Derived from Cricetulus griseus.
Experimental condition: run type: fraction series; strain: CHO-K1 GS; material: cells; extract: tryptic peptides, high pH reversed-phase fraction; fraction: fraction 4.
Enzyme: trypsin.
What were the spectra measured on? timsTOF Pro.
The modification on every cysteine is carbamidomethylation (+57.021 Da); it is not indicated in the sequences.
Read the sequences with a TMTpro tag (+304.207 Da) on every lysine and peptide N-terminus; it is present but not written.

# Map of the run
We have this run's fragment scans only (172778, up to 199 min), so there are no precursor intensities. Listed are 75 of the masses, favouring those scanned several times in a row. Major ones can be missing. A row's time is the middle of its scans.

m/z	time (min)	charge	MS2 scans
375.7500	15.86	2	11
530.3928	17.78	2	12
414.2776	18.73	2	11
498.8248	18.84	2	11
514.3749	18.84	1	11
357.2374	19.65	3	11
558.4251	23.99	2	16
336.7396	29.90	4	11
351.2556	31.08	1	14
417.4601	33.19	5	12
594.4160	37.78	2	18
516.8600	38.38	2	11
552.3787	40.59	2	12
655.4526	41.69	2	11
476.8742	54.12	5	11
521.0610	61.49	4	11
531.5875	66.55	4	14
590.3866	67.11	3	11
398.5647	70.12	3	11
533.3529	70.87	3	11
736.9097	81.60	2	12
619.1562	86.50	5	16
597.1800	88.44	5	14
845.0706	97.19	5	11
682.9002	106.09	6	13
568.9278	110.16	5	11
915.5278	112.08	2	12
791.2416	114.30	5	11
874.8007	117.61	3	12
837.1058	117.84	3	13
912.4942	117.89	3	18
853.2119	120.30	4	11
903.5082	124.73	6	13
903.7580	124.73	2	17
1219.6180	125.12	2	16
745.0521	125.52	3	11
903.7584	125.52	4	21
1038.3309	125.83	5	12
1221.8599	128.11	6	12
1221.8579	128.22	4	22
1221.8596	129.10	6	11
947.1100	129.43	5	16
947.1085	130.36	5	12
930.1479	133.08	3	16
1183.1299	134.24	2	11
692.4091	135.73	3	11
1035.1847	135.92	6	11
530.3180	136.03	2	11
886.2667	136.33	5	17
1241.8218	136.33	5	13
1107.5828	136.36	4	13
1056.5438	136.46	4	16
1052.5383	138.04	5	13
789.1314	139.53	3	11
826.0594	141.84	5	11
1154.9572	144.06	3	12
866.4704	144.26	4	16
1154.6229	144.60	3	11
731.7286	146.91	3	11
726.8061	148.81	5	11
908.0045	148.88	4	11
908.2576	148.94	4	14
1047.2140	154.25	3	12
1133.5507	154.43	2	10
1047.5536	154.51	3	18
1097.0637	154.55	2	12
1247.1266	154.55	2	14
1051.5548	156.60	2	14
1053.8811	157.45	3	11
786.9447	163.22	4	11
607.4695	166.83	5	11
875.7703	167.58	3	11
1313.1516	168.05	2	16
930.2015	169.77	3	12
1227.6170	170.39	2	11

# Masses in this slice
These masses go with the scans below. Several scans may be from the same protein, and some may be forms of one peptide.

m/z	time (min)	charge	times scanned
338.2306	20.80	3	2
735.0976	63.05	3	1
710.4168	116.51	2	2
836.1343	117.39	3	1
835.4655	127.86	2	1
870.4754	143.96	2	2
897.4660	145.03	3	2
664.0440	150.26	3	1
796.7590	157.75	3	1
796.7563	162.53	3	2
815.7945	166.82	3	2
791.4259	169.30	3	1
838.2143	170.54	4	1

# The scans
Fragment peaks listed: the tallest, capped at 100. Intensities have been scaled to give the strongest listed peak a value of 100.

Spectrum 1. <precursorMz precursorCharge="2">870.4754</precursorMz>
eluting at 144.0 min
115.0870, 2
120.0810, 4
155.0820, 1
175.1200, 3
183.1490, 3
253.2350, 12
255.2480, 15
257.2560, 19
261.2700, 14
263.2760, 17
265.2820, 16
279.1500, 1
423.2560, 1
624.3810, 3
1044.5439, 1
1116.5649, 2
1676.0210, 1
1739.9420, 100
Hits:
1. PFFGFSEPLAAPR	90%
From: Ubiquitin-like modifier-activating enzyme 1 (Uba1, G3IBG3)
What each peak is: y_1+ (175.1200) | y_6+ (624.3810) | y_10+ (1044.5439) | b_7+ (1116.5649) | precursor+ (1739.9420) | imm. F (120.0810)

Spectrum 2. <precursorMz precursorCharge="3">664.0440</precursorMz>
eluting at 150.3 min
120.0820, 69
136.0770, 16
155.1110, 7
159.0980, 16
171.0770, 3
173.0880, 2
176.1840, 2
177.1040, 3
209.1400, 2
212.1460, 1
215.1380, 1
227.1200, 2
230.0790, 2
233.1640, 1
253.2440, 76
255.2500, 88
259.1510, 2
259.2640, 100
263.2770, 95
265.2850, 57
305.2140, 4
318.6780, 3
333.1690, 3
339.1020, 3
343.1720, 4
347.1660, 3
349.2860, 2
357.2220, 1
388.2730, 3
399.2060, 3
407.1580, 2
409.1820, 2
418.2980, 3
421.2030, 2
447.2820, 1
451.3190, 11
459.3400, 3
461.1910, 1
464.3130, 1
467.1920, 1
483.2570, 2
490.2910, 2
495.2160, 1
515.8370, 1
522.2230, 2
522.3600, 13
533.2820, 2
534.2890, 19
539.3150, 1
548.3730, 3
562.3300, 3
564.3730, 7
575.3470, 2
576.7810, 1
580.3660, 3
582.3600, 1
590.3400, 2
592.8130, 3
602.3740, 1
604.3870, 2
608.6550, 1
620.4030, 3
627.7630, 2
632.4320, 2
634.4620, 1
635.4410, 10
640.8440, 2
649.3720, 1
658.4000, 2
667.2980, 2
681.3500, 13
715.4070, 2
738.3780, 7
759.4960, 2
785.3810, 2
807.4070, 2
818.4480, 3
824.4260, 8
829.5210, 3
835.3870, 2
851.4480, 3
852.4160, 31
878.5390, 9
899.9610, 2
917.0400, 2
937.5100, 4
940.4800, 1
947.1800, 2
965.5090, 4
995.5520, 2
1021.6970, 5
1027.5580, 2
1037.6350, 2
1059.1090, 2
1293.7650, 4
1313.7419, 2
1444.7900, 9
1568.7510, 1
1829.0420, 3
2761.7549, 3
Hits:
1. NDFGNLFGSVIAK	99%
From: Zinc finger CCCH domain-containing protein 7A isoform X1 (Zc3h7a, A0A9J7GAP7)
What each peak is: y_1+ (451.3190) | y_2+ (522.3600) | y_3+ (635.4410) | b_2+ (534.2890) | b_3+ (681.3500) | b_4+ (738.3780) | b_5+ (852.4160) | b_6+ (965.5090) | b_5-NH3+ (835.3870) | a_5+ (824.4260) | a_6+ (937.5100) | imm. F (120.0820) | whole tag (305.2140)

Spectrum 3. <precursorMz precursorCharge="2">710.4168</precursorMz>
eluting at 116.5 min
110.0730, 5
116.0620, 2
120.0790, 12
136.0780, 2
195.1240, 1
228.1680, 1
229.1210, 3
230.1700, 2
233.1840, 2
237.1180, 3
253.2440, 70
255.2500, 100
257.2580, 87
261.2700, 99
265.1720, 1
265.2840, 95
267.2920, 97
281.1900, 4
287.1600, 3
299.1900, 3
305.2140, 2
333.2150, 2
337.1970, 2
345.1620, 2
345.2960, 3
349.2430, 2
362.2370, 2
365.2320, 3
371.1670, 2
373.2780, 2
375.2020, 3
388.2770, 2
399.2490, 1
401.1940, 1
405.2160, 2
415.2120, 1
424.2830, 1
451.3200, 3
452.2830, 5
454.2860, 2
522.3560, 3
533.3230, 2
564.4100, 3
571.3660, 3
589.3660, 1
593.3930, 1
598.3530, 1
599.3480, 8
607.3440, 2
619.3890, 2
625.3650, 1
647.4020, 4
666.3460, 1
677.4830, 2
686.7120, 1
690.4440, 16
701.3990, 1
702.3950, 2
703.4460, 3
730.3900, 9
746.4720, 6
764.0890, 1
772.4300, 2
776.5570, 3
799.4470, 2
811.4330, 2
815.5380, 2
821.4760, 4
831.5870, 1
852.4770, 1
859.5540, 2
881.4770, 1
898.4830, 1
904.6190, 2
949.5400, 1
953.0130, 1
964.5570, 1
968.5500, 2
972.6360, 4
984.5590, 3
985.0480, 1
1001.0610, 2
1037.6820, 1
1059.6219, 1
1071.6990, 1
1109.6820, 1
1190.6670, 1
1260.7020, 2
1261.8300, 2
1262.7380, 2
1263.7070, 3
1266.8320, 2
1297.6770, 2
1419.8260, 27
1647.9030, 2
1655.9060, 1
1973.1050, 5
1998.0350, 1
Hits:
1. FFMPAAK	85%
2. anything else	15%
From: Ubiquitin-like modifier-activating enzyme 1 (Uba1, G3IBG3)
What each peak is: y_1+ (451.3200) | y_2+ (522.3560) | y_3+ (593.3930) | y_4+ (690.4440) | y_5+ (821.4760) | y_6+ (968.5500) | b_1+ (452.2830) | b_2+ (599.3480) | b_3+ (730.3900) | b_5+ (898.4830) | a_1+ (424.2830) | a_3+ (702.3950) | precursor+ (1419.8260) | imm. F (120.0790) | whole tag (305.2140)

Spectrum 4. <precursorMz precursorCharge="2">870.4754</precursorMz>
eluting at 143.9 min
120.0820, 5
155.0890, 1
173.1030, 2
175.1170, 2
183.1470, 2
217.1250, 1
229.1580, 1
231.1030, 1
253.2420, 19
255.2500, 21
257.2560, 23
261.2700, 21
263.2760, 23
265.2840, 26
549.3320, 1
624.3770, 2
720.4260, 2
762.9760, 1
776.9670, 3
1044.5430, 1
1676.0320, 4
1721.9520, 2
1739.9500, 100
Same precursor as scan 1 and at about the same time. The peaks in common include that scan's y_1+, y_6+ and y_10+.
Hits:
1. PFFGFSEPLAAPR	85%
2. anything else	15%
From: Ubiquitin-like modifier-activating enzyme 1 (Uba1, G3IBG3)
What each peak is: y_1+ (175.1170) | y_6+ (624.3770) | y_10+ (1044.5430) | b_2+ (549.3320) | precursor+ (1739.9500) | imm. F (120.0820)

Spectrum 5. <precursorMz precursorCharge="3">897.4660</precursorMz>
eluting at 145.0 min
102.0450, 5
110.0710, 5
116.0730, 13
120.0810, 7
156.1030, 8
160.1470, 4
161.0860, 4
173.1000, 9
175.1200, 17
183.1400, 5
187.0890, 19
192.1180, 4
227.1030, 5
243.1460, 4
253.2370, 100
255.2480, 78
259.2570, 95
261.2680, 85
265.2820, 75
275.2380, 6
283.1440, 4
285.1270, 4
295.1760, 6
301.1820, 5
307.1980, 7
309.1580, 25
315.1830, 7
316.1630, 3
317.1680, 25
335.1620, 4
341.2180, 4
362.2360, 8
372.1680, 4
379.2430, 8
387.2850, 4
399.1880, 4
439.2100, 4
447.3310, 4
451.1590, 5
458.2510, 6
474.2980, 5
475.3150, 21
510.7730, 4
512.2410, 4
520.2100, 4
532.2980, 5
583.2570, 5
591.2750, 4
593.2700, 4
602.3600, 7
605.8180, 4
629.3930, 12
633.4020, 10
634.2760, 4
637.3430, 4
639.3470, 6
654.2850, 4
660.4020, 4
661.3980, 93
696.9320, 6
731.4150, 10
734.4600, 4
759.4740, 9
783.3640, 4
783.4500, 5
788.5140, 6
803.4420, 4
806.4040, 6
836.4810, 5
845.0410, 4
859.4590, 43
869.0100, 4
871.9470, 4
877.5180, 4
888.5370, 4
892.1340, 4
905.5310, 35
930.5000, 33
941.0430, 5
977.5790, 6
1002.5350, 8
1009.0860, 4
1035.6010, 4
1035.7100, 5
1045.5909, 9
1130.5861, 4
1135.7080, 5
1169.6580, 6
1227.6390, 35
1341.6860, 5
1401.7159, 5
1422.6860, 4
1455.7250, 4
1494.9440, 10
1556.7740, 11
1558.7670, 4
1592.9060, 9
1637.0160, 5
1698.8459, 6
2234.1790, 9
Hits:
1. GLWPFASATGGGGPEAAGAEQSLVR	99%
From: Tumor suppressor 2, mitochondrial calcium regulator (Tusc2, A0A8C2QJL5)
What each peak is: y_1+ (175.1200) | y_4+ (474.2980) | y_5+ (602.3600) | y_6+ (731.4150) | y_8+ (859.4590) | y_9+ (930.5000) | y_11+ (1130.5861) | y_12+ (1227.6390) | y_14+ (1341.6860) | y_16+ (1455.7250) | y_17+ (1556.7740) | b_1+ (362.2360) | b_2+ (475.3150) | b_3+ (661.3980) | b_5+ (905.5310) | y_12-NH3++ (605.8180) | b_7-H2O+ (1045.5909) | a_2+ (447.3310) | a_3+ (633.4020) | imm. F (120.0810)

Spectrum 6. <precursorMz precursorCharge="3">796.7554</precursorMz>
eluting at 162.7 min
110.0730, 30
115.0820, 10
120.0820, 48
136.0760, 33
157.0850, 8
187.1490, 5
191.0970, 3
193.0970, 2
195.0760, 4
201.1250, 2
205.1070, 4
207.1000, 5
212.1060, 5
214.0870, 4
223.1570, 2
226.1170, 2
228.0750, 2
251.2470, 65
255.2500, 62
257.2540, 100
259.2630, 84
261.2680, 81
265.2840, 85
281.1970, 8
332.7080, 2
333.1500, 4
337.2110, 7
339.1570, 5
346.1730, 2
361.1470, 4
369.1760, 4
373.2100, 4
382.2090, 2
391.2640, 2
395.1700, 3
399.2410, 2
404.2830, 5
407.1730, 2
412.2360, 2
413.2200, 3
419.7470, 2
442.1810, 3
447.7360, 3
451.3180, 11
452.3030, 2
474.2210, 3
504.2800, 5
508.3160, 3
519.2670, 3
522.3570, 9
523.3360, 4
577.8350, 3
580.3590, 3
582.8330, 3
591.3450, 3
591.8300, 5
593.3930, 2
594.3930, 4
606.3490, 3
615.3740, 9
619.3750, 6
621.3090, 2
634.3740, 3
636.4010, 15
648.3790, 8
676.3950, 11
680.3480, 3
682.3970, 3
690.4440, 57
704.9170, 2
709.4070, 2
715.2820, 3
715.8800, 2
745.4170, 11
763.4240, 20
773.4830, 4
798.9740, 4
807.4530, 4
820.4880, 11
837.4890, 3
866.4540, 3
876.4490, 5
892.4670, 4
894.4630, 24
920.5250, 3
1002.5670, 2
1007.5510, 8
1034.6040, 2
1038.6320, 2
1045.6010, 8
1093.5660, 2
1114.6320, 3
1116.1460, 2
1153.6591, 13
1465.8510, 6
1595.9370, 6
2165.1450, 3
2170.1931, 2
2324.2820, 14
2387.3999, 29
Compared with scan 3, this peptide measures about 968.43 Da heavier. The peaks in common include that scan's y_1+, y_2+, y_3+ and y_4+.
Hits:
1. SQGVSMLYSFFM[+15.9949]PAAK	98%
From: Ubiquitin-like modifier-activating enzyme 1 (Uba1, G3IBG3)
What each peak is: y_1+ (451.3180) | y_2+ (522.3570) | y_3+ (593.3930) | y_4+ (690.4440) | y_5+ (837.4890) | b_4+ (676.3950) | b_5+ (763.4240) | b_6+ (894.4630) | b_7+ (1007.5510) | y_4-NH3++ (337.2110) | y_5-CH4SO+ (773.4830) | b_5-H2O+ (745.4170) | b_6-H2O+ (876.4490) | FFM[+15.9949] internal (442.1810) | imm. F (120.0820) | imm. Y (136.0760)

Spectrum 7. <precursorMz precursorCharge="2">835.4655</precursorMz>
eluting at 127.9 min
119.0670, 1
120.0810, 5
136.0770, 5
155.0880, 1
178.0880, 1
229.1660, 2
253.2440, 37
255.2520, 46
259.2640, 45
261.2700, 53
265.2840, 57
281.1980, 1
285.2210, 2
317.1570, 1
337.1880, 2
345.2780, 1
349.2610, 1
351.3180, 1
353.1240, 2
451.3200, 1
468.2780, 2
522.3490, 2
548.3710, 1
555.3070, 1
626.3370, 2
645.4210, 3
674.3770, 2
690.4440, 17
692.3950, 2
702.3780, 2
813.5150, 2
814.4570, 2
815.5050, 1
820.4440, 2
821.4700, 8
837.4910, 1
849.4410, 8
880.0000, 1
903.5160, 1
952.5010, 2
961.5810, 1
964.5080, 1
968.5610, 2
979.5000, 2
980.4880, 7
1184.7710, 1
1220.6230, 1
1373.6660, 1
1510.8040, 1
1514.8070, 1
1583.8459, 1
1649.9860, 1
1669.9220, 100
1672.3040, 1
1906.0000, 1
Against scan 3, the neutral mass is about 250.10 Da heavier. Shared peaks include scan 3's y_1+, y_2+, y_4+ and y_6+. Moved by the same mass: that scan's b_1+ to 702.3780 (b_3+ here), b_2+ to 849.4410 (b_4+ here), b_3+ to 980.4880 (b_5+ here).
Hits:
1. YSFFMPAAK	85%
2. anything else	15%
From: Ubiquitin-like modifier-activating enzyme 1 (Uba1, G3IBG3)
What each peak is: y_1+ (451.3200) | y_2+ (522.3490) | y_4+ (690.4440) | y_6+ (968.5610) | b_1+ (468.2780) | b_2+ (555.3070) | b_3+ (702.3780) | b_4+ (849.4410) | b_5+ (980.4880) | a_3+ (674.3770) | precursor+ (1669.9220) | imm. F (120.0810) | imm. Y (136.0770)

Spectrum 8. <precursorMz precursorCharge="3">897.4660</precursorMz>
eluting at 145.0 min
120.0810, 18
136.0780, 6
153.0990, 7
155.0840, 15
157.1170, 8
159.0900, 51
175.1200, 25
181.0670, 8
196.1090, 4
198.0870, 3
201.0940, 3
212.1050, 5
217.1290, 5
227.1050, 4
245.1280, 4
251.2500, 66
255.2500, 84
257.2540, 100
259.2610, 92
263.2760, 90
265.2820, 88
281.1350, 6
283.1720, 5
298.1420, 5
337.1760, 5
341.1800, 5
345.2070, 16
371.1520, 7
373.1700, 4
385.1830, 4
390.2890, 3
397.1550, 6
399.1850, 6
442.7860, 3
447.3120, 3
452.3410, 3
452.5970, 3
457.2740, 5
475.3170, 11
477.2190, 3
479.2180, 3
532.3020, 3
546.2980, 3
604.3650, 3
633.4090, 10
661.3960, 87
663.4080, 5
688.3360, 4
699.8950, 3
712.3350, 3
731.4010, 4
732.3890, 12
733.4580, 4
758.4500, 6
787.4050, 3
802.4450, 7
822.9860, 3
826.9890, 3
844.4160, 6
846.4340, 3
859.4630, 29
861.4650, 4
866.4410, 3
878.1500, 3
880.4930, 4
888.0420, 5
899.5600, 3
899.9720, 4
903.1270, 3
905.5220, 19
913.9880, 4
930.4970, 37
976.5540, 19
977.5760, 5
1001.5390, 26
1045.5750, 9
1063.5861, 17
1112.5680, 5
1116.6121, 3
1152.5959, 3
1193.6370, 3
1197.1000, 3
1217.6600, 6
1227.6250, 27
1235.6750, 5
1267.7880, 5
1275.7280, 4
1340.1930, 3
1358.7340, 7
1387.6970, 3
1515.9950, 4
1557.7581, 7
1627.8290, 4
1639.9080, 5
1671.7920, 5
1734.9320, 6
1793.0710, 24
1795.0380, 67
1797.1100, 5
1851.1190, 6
The same precursor as scan 5 and at about the same time. The peaks in common include scan 5's b_2+, b_3+, b_5+, y_1+, y_6+, y_8+, y_9+ and y_12+.
Hits:
1. GLWPFASATGGGGPEAAGAEQSLVR	99%
From: Tumor suppressor 2, mitochondrial calcium regulator (Tusc2, A0A8C2QJL5)
What each peak is: y_1+ (175.1200) | y_6+ (731.4010) | y_7+ (802.4450) | y_8+ (859.4630) | y_9+ (930.4970) | y_10+ (1001.5390) | y_12+ (1227.6250) | y_18+ (1627.8290) | b_2+ (475.3170) | b_3+ (661.3960) | b_4+ (758.4500) | b_5+ (905.5220) | b_6+ (976.5540) | b_7+ (1063.5861) | b_9+ (1235.6750) | y_4-NH3+ (457.2740) | y_11-H2O+ (1112.5680) | b_7-H2O+ (1045.5750) | b_8-H2O+ (1116.6121) | b_9-H2O+ (1217.6600) | a_3+ (633.4090) | imm. F (120.0810) | imm. W (159.0900)

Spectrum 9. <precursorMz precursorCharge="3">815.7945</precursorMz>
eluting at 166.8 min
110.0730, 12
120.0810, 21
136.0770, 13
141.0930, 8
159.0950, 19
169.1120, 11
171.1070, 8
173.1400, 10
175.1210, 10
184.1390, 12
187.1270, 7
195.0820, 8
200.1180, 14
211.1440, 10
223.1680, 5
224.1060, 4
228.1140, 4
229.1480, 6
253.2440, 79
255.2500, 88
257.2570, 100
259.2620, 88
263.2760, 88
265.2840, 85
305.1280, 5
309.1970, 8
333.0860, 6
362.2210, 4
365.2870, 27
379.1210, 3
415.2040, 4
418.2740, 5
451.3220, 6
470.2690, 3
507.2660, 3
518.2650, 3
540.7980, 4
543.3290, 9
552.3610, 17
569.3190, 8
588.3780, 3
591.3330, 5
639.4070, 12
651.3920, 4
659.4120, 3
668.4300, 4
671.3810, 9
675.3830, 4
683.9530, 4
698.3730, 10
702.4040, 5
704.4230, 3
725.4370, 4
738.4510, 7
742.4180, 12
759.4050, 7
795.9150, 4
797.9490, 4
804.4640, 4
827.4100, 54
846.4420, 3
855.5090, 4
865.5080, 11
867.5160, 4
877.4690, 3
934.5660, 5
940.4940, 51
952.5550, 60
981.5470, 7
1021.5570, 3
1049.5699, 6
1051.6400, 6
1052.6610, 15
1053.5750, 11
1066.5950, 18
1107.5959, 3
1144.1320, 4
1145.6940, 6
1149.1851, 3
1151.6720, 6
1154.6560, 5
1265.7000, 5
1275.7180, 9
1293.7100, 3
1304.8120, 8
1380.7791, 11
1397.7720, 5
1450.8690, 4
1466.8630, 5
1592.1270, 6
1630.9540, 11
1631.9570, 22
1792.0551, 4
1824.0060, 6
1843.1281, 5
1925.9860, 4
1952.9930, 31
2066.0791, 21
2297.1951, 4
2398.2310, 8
Hits:
1. TYEELLVNLNPIAQPLASR	99%
From: H/ACA ribonucleoprotein complex subunit 2 (Nhp2, G3H2E1)
What each peak is: y_1+ (175.1210) | y_5+ (543.3290) | y_6+ (671.3810) | y_7+ (742.4180) | y_8+ (855.5090) | y_9+ (952.5550) | y_10+ (1066.5950) | y_12+ (1293.7100) | b_2+ (569.3190) | b_3+ (698.3730) | b_4+ (827.4100) | b_5+ (940.4940) | b_6+ (1053.5750) | y_10-NH3+ (1049.5699) | y_12-H2O+ (1275.7180) | y_16-H2O++ (865.5080) | imm. Y (136.0770)

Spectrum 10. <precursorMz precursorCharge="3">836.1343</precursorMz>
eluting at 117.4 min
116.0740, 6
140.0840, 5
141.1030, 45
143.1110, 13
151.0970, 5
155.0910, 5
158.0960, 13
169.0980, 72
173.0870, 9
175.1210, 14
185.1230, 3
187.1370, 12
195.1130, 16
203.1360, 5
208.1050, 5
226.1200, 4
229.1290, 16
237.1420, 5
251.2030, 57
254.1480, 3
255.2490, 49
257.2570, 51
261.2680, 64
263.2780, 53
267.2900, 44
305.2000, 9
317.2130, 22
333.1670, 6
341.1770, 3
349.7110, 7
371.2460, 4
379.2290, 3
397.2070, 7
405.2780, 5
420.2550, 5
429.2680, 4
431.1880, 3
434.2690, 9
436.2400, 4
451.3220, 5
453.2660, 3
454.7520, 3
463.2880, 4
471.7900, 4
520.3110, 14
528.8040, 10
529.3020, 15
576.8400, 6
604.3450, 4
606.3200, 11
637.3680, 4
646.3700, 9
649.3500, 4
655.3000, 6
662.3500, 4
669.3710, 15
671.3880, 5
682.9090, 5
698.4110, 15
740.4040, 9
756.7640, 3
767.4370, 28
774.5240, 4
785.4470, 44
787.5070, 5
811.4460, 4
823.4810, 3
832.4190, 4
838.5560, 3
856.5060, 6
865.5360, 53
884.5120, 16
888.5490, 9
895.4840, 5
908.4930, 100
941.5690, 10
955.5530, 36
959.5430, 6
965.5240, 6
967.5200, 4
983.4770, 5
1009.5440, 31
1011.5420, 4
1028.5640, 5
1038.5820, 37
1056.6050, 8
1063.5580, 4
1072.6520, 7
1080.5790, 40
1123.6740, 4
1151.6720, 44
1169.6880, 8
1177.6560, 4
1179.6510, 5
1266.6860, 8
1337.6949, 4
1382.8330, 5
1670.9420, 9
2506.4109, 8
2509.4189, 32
Hits:
1. QPPASVATLASVATPAAPAASAPR	99%
From: LOW QUALITY PROTEIN: splicing factor, arginine/serine-rich 19 isoform X2 (Scaf1, A0A9J7JUE0)
What each peak is: y_1+ (175.1210) | y_7+ (669.3710) | y_8+ (740.4040) | y_9+ (811.4460) | y_10+ (908.4930) | y_10++ (454.7520) | y_11+ (1009.5440) | y_12+ (1080.5790) | y_13+ (1179.6510) | y_14+ (1266.6860) | b_4+ (698.4110) | b_5+ (785.4470) | b_6+ (884.5120) | b_7+ (955.5530) | b_8+ (1056.6050) | b_9+ (1169.6880) | y_12-NH3+ (1063.5580) | y_23-H2O++ (1028.5640) | b_5-H2O+ (767.4370) | b_8-H2O+ (1038.5820) | b_9-H2O+ (1151.6720) | a_1+ (405.2780) | precursor+ (2506.4109)

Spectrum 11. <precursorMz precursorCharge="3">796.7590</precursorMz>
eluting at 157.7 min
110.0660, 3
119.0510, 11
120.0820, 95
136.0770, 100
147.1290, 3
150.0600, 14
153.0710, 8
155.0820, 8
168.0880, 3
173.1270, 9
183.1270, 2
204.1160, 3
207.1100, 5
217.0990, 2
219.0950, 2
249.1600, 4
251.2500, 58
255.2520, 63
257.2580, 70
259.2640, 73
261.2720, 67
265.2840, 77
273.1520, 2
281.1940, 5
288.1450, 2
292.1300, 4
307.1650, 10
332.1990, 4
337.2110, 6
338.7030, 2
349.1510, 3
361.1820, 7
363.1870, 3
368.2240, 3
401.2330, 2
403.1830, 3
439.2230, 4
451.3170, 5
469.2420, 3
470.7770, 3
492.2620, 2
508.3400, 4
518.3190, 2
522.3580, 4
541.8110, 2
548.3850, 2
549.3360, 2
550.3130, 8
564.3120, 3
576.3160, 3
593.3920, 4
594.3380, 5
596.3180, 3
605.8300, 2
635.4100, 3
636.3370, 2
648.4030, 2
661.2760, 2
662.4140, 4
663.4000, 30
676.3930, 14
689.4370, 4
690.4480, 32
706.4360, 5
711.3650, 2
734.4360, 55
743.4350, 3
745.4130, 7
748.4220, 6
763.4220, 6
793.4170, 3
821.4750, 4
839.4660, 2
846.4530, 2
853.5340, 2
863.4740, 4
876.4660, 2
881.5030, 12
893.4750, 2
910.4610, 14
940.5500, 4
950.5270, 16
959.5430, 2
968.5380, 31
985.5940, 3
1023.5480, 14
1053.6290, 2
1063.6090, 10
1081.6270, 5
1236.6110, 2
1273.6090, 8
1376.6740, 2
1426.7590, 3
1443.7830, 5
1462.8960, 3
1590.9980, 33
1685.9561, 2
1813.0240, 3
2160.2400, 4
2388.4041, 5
The same precursor as scan 6, but 5 min earlier. A modification may sit on another residue here, which would move the fragments between the two sites. Shared peaks include scan 6's b_4+, b_5+, y_1+, y_2+, y_3+ and y_4+.
Hits:
1. SQGVSM[+15.9949]LYSFFMPAAK	99%
From: Ubiquitin-like modifier-activating enzyme 1 (Uba1, G3IBG3)
What each peak is: y_1+ (451.3170) | y_2+ (522.3580) | y_3+ (593.3920) | y_4+ (690.4480) | y_5+ (821.4750) | y_6+ (968.5380) | b_4+ (676.3930) | b_5+ (763.4220) | b_6+ (910.4610) | b_7+ (1023.5480) | y_4-NH3++ (337.2110) | b_5-H2O+ (745.4130) | b_7-CH4SO+ (959.5430) | a_3+ (549.3360) | imm. F (120.0820) | imm. Y (136.0770)

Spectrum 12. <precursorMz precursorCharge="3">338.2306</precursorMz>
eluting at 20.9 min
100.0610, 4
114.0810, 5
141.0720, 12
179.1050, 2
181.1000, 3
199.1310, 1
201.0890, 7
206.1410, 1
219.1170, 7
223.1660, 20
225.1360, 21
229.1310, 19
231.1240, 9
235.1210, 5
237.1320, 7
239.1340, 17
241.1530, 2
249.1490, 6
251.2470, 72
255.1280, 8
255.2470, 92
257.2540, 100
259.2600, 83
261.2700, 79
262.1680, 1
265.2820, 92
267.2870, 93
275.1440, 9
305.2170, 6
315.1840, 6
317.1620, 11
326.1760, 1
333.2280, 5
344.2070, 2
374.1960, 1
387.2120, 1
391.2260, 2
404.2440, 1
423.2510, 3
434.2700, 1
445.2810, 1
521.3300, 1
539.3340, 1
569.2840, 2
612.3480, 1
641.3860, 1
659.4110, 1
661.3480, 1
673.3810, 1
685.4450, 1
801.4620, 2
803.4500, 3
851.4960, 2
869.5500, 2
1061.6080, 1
Hits: no reliable match

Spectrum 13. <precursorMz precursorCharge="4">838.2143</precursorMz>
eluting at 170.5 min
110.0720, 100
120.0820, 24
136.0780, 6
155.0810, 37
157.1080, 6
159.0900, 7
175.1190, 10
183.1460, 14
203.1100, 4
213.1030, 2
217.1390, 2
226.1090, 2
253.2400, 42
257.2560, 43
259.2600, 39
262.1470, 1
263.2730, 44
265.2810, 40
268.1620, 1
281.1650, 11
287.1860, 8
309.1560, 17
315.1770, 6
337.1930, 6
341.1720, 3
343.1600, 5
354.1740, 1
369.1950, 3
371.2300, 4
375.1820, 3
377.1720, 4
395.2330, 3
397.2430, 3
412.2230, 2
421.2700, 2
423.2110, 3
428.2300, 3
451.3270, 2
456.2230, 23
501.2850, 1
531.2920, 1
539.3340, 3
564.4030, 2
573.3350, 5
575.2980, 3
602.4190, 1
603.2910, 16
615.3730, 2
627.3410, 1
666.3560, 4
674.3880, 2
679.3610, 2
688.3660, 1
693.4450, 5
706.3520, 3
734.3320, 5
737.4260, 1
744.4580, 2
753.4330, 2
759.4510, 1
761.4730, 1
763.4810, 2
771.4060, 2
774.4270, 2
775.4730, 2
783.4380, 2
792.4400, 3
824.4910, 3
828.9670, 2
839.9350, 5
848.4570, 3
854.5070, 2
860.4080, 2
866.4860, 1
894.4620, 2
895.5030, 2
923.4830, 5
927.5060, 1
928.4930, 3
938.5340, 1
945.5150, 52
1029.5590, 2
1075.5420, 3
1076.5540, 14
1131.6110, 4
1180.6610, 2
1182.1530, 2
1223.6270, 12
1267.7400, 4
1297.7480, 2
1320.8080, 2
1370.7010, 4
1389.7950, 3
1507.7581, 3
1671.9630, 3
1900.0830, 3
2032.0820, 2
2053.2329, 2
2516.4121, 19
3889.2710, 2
Hits:
1. SLEASMPGAQVLGNQIMPGLLNMEIK	90%
From: Zinc finger CCCH domain-containing protein 7A isoform X1 (Zc3h7a, A0A9J7GAP7)
What each peak is: y_1+ (451.3270) | y_2+ (564.4030) | y_3+ (693.4450) | y_4+ (824.4910) | y_5+ (938.5340) | b_5+ (792.4400) | b_6+ (923.4830) | b_17+ (2032.0820) | b_5-H2O+ (774.4270)

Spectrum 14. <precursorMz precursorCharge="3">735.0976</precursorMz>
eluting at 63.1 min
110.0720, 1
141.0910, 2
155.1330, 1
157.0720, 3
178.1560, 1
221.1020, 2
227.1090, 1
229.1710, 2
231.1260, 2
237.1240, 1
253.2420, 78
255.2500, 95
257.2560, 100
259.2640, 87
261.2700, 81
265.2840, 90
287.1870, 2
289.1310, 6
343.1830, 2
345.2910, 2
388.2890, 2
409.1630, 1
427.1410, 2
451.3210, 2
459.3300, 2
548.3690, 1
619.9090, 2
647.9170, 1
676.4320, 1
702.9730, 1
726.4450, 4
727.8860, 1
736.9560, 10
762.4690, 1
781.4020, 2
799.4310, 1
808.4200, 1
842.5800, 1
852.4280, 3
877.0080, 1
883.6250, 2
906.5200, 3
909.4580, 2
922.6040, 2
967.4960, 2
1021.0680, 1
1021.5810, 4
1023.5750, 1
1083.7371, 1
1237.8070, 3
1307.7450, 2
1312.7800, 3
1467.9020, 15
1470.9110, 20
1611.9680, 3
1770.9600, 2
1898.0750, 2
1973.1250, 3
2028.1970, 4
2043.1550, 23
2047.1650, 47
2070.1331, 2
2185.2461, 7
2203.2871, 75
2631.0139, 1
Hits:
1. SGGSSTAGGPGSLKK	90%
From: LOW QUALITY PROTEIN: splicing factor, arginine/serine-rich 19 isoform X2 (Scaf1, A0A9J7JUE0)
What each peak is: y_1+ (451.3210) | y_2+ (883.6250) | y_4+ (1083.7371) | y_6+ (1237.8070) | y_7++ (647.9170) | y_8++ (676.4320) | y_10++ (762.4690) | y_14++ (906.5200) | b_6+ (781.4020) | b_7+ (852.4280) | b_8+ (909.4580) | precursor+ (2203.2871)

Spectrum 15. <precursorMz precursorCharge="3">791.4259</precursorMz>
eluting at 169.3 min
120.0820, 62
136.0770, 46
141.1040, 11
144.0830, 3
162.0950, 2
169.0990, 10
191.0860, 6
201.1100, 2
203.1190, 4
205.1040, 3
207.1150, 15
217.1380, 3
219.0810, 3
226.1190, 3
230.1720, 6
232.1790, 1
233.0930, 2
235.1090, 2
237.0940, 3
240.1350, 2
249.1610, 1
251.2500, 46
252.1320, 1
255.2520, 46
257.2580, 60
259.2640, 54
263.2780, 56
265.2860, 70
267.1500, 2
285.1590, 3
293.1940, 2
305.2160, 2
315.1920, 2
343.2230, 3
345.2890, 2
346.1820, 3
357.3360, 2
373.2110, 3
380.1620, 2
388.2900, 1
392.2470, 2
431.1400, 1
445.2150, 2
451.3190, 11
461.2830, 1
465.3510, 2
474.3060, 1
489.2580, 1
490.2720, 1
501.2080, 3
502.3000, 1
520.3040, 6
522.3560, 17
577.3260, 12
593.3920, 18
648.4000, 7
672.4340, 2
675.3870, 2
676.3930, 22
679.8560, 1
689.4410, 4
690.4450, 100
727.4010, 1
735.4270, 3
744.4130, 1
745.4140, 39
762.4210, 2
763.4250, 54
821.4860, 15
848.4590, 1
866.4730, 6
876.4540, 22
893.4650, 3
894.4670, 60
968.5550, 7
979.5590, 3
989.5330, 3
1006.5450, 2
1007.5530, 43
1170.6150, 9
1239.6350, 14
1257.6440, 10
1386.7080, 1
Relative to scan 6, the neutral mass is about 15.99 Da lighter. Recurring here: scan 6's b_4+, b_5+, b_6+, b_7+, y_1+, y_2+, y_3+ and y_4+. Moved by the same mass: scan 6's y_5+ to 821.4860.
Hits:
1. SQGVSMLYSFFMPAAK	99%
From: Ubiquitin-like modifier-activating enzyme 1 (Uba1, G3IBG3)
What each peak is: y_1+ (451.3190) | y_2+ (522.3560) | y_3+ (593.3920) | y_4+ (690.4450) | y_5+ (821.4860) | y_6+ (968.5550) | b_1+ (392.2470) | b_2+ (520.3040) | b_3+ (577.3260) | b_4+ (676.3930) | b_5+ (763.4250) | b_6+ (894.4670) | b_7+ (1007.5530) | b_8+ (1170.6150) | b_9+ (1257.6440) | y_4-H2O+ (672.4340) | b_5-H2O+ (745.4140) | b_6-H2O+ (876.4540) | b_7-H2O+ (989.5330) | b_9-H2O+ (1239.6350) | b_10-H2O+ (1386.7080) | a_4+ (648.4000) | a_5+ (735.4270) | a_6+ (866.4730) | a_7+ (979.5590) | SM-CO internal (191.0860) | SM internal (219.0810) | SF internal (235.1090) | PAA internal (240.1350) | imm. F (120.0820) | imm. Y (136.0770) | whole tag (305.2160)

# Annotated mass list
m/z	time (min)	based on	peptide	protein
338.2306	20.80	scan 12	no label	-
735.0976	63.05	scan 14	SGGSSTAGGPGSLKK	Scaf1
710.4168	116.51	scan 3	FFMPAAK	Uba1
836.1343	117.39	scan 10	QPPASVATLASVATPAAPAASAPR	Scaf1
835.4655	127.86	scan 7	YSFFMPAAK	Uba1
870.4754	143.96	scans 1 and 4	PFFGFSEPLAAPR	Uba1
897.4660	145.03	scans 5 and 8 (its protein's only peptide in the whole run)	GLWPFASATGGGGPEAAGAEQSLVR	Tusc2 (rests on one peptide)
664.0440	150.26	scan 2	NDFGNLFGSVIAK	Zc3h7a
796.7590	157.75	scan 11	SQGVSM[+15.9949]LYSFFMPAAK	Uba1
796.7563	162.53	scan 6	SQGVSMLYSFFM[+15.9949]PAAK	Uba1
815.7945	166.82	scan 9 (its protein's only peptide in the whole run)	TYEELLVNLNPIAQPLASR	Nhp2 (rests on one peptide)
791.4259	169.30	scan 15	SQGVSMLYSFFMPAAK	Uba1
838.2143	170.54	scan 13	SLEASMPGAQVLGNQIMPGLLNMEIK	Zc3h7a

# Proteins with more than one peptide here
- Scans 1, 3, 4, 6, 7, 11 and 15: 4 peptides of Ubiquitin-like modifier-activating enzyme 1 (Uba1, G3IBG3). These scans cover residues 932-944 and 991-1006 of its 1058 residues.
- Scans 2 and 13: 2 peptides of Zinc finger CCCH domain-containing protein 7A isoform X1 (Zc3h7a, A0A9J7GAP7). These scans cover residues 414-426 and 685-710 of its 972 residues.
- Scans 10 and 14: 2 peptides of LOW QUALITY PROTEIN: splicing factor, arginine/serine-rich 19 isoform X2 (Scaf1, A0A9J7JUE0). These scans cover residues 545-568 and 1012-1026 of its 1388 residues.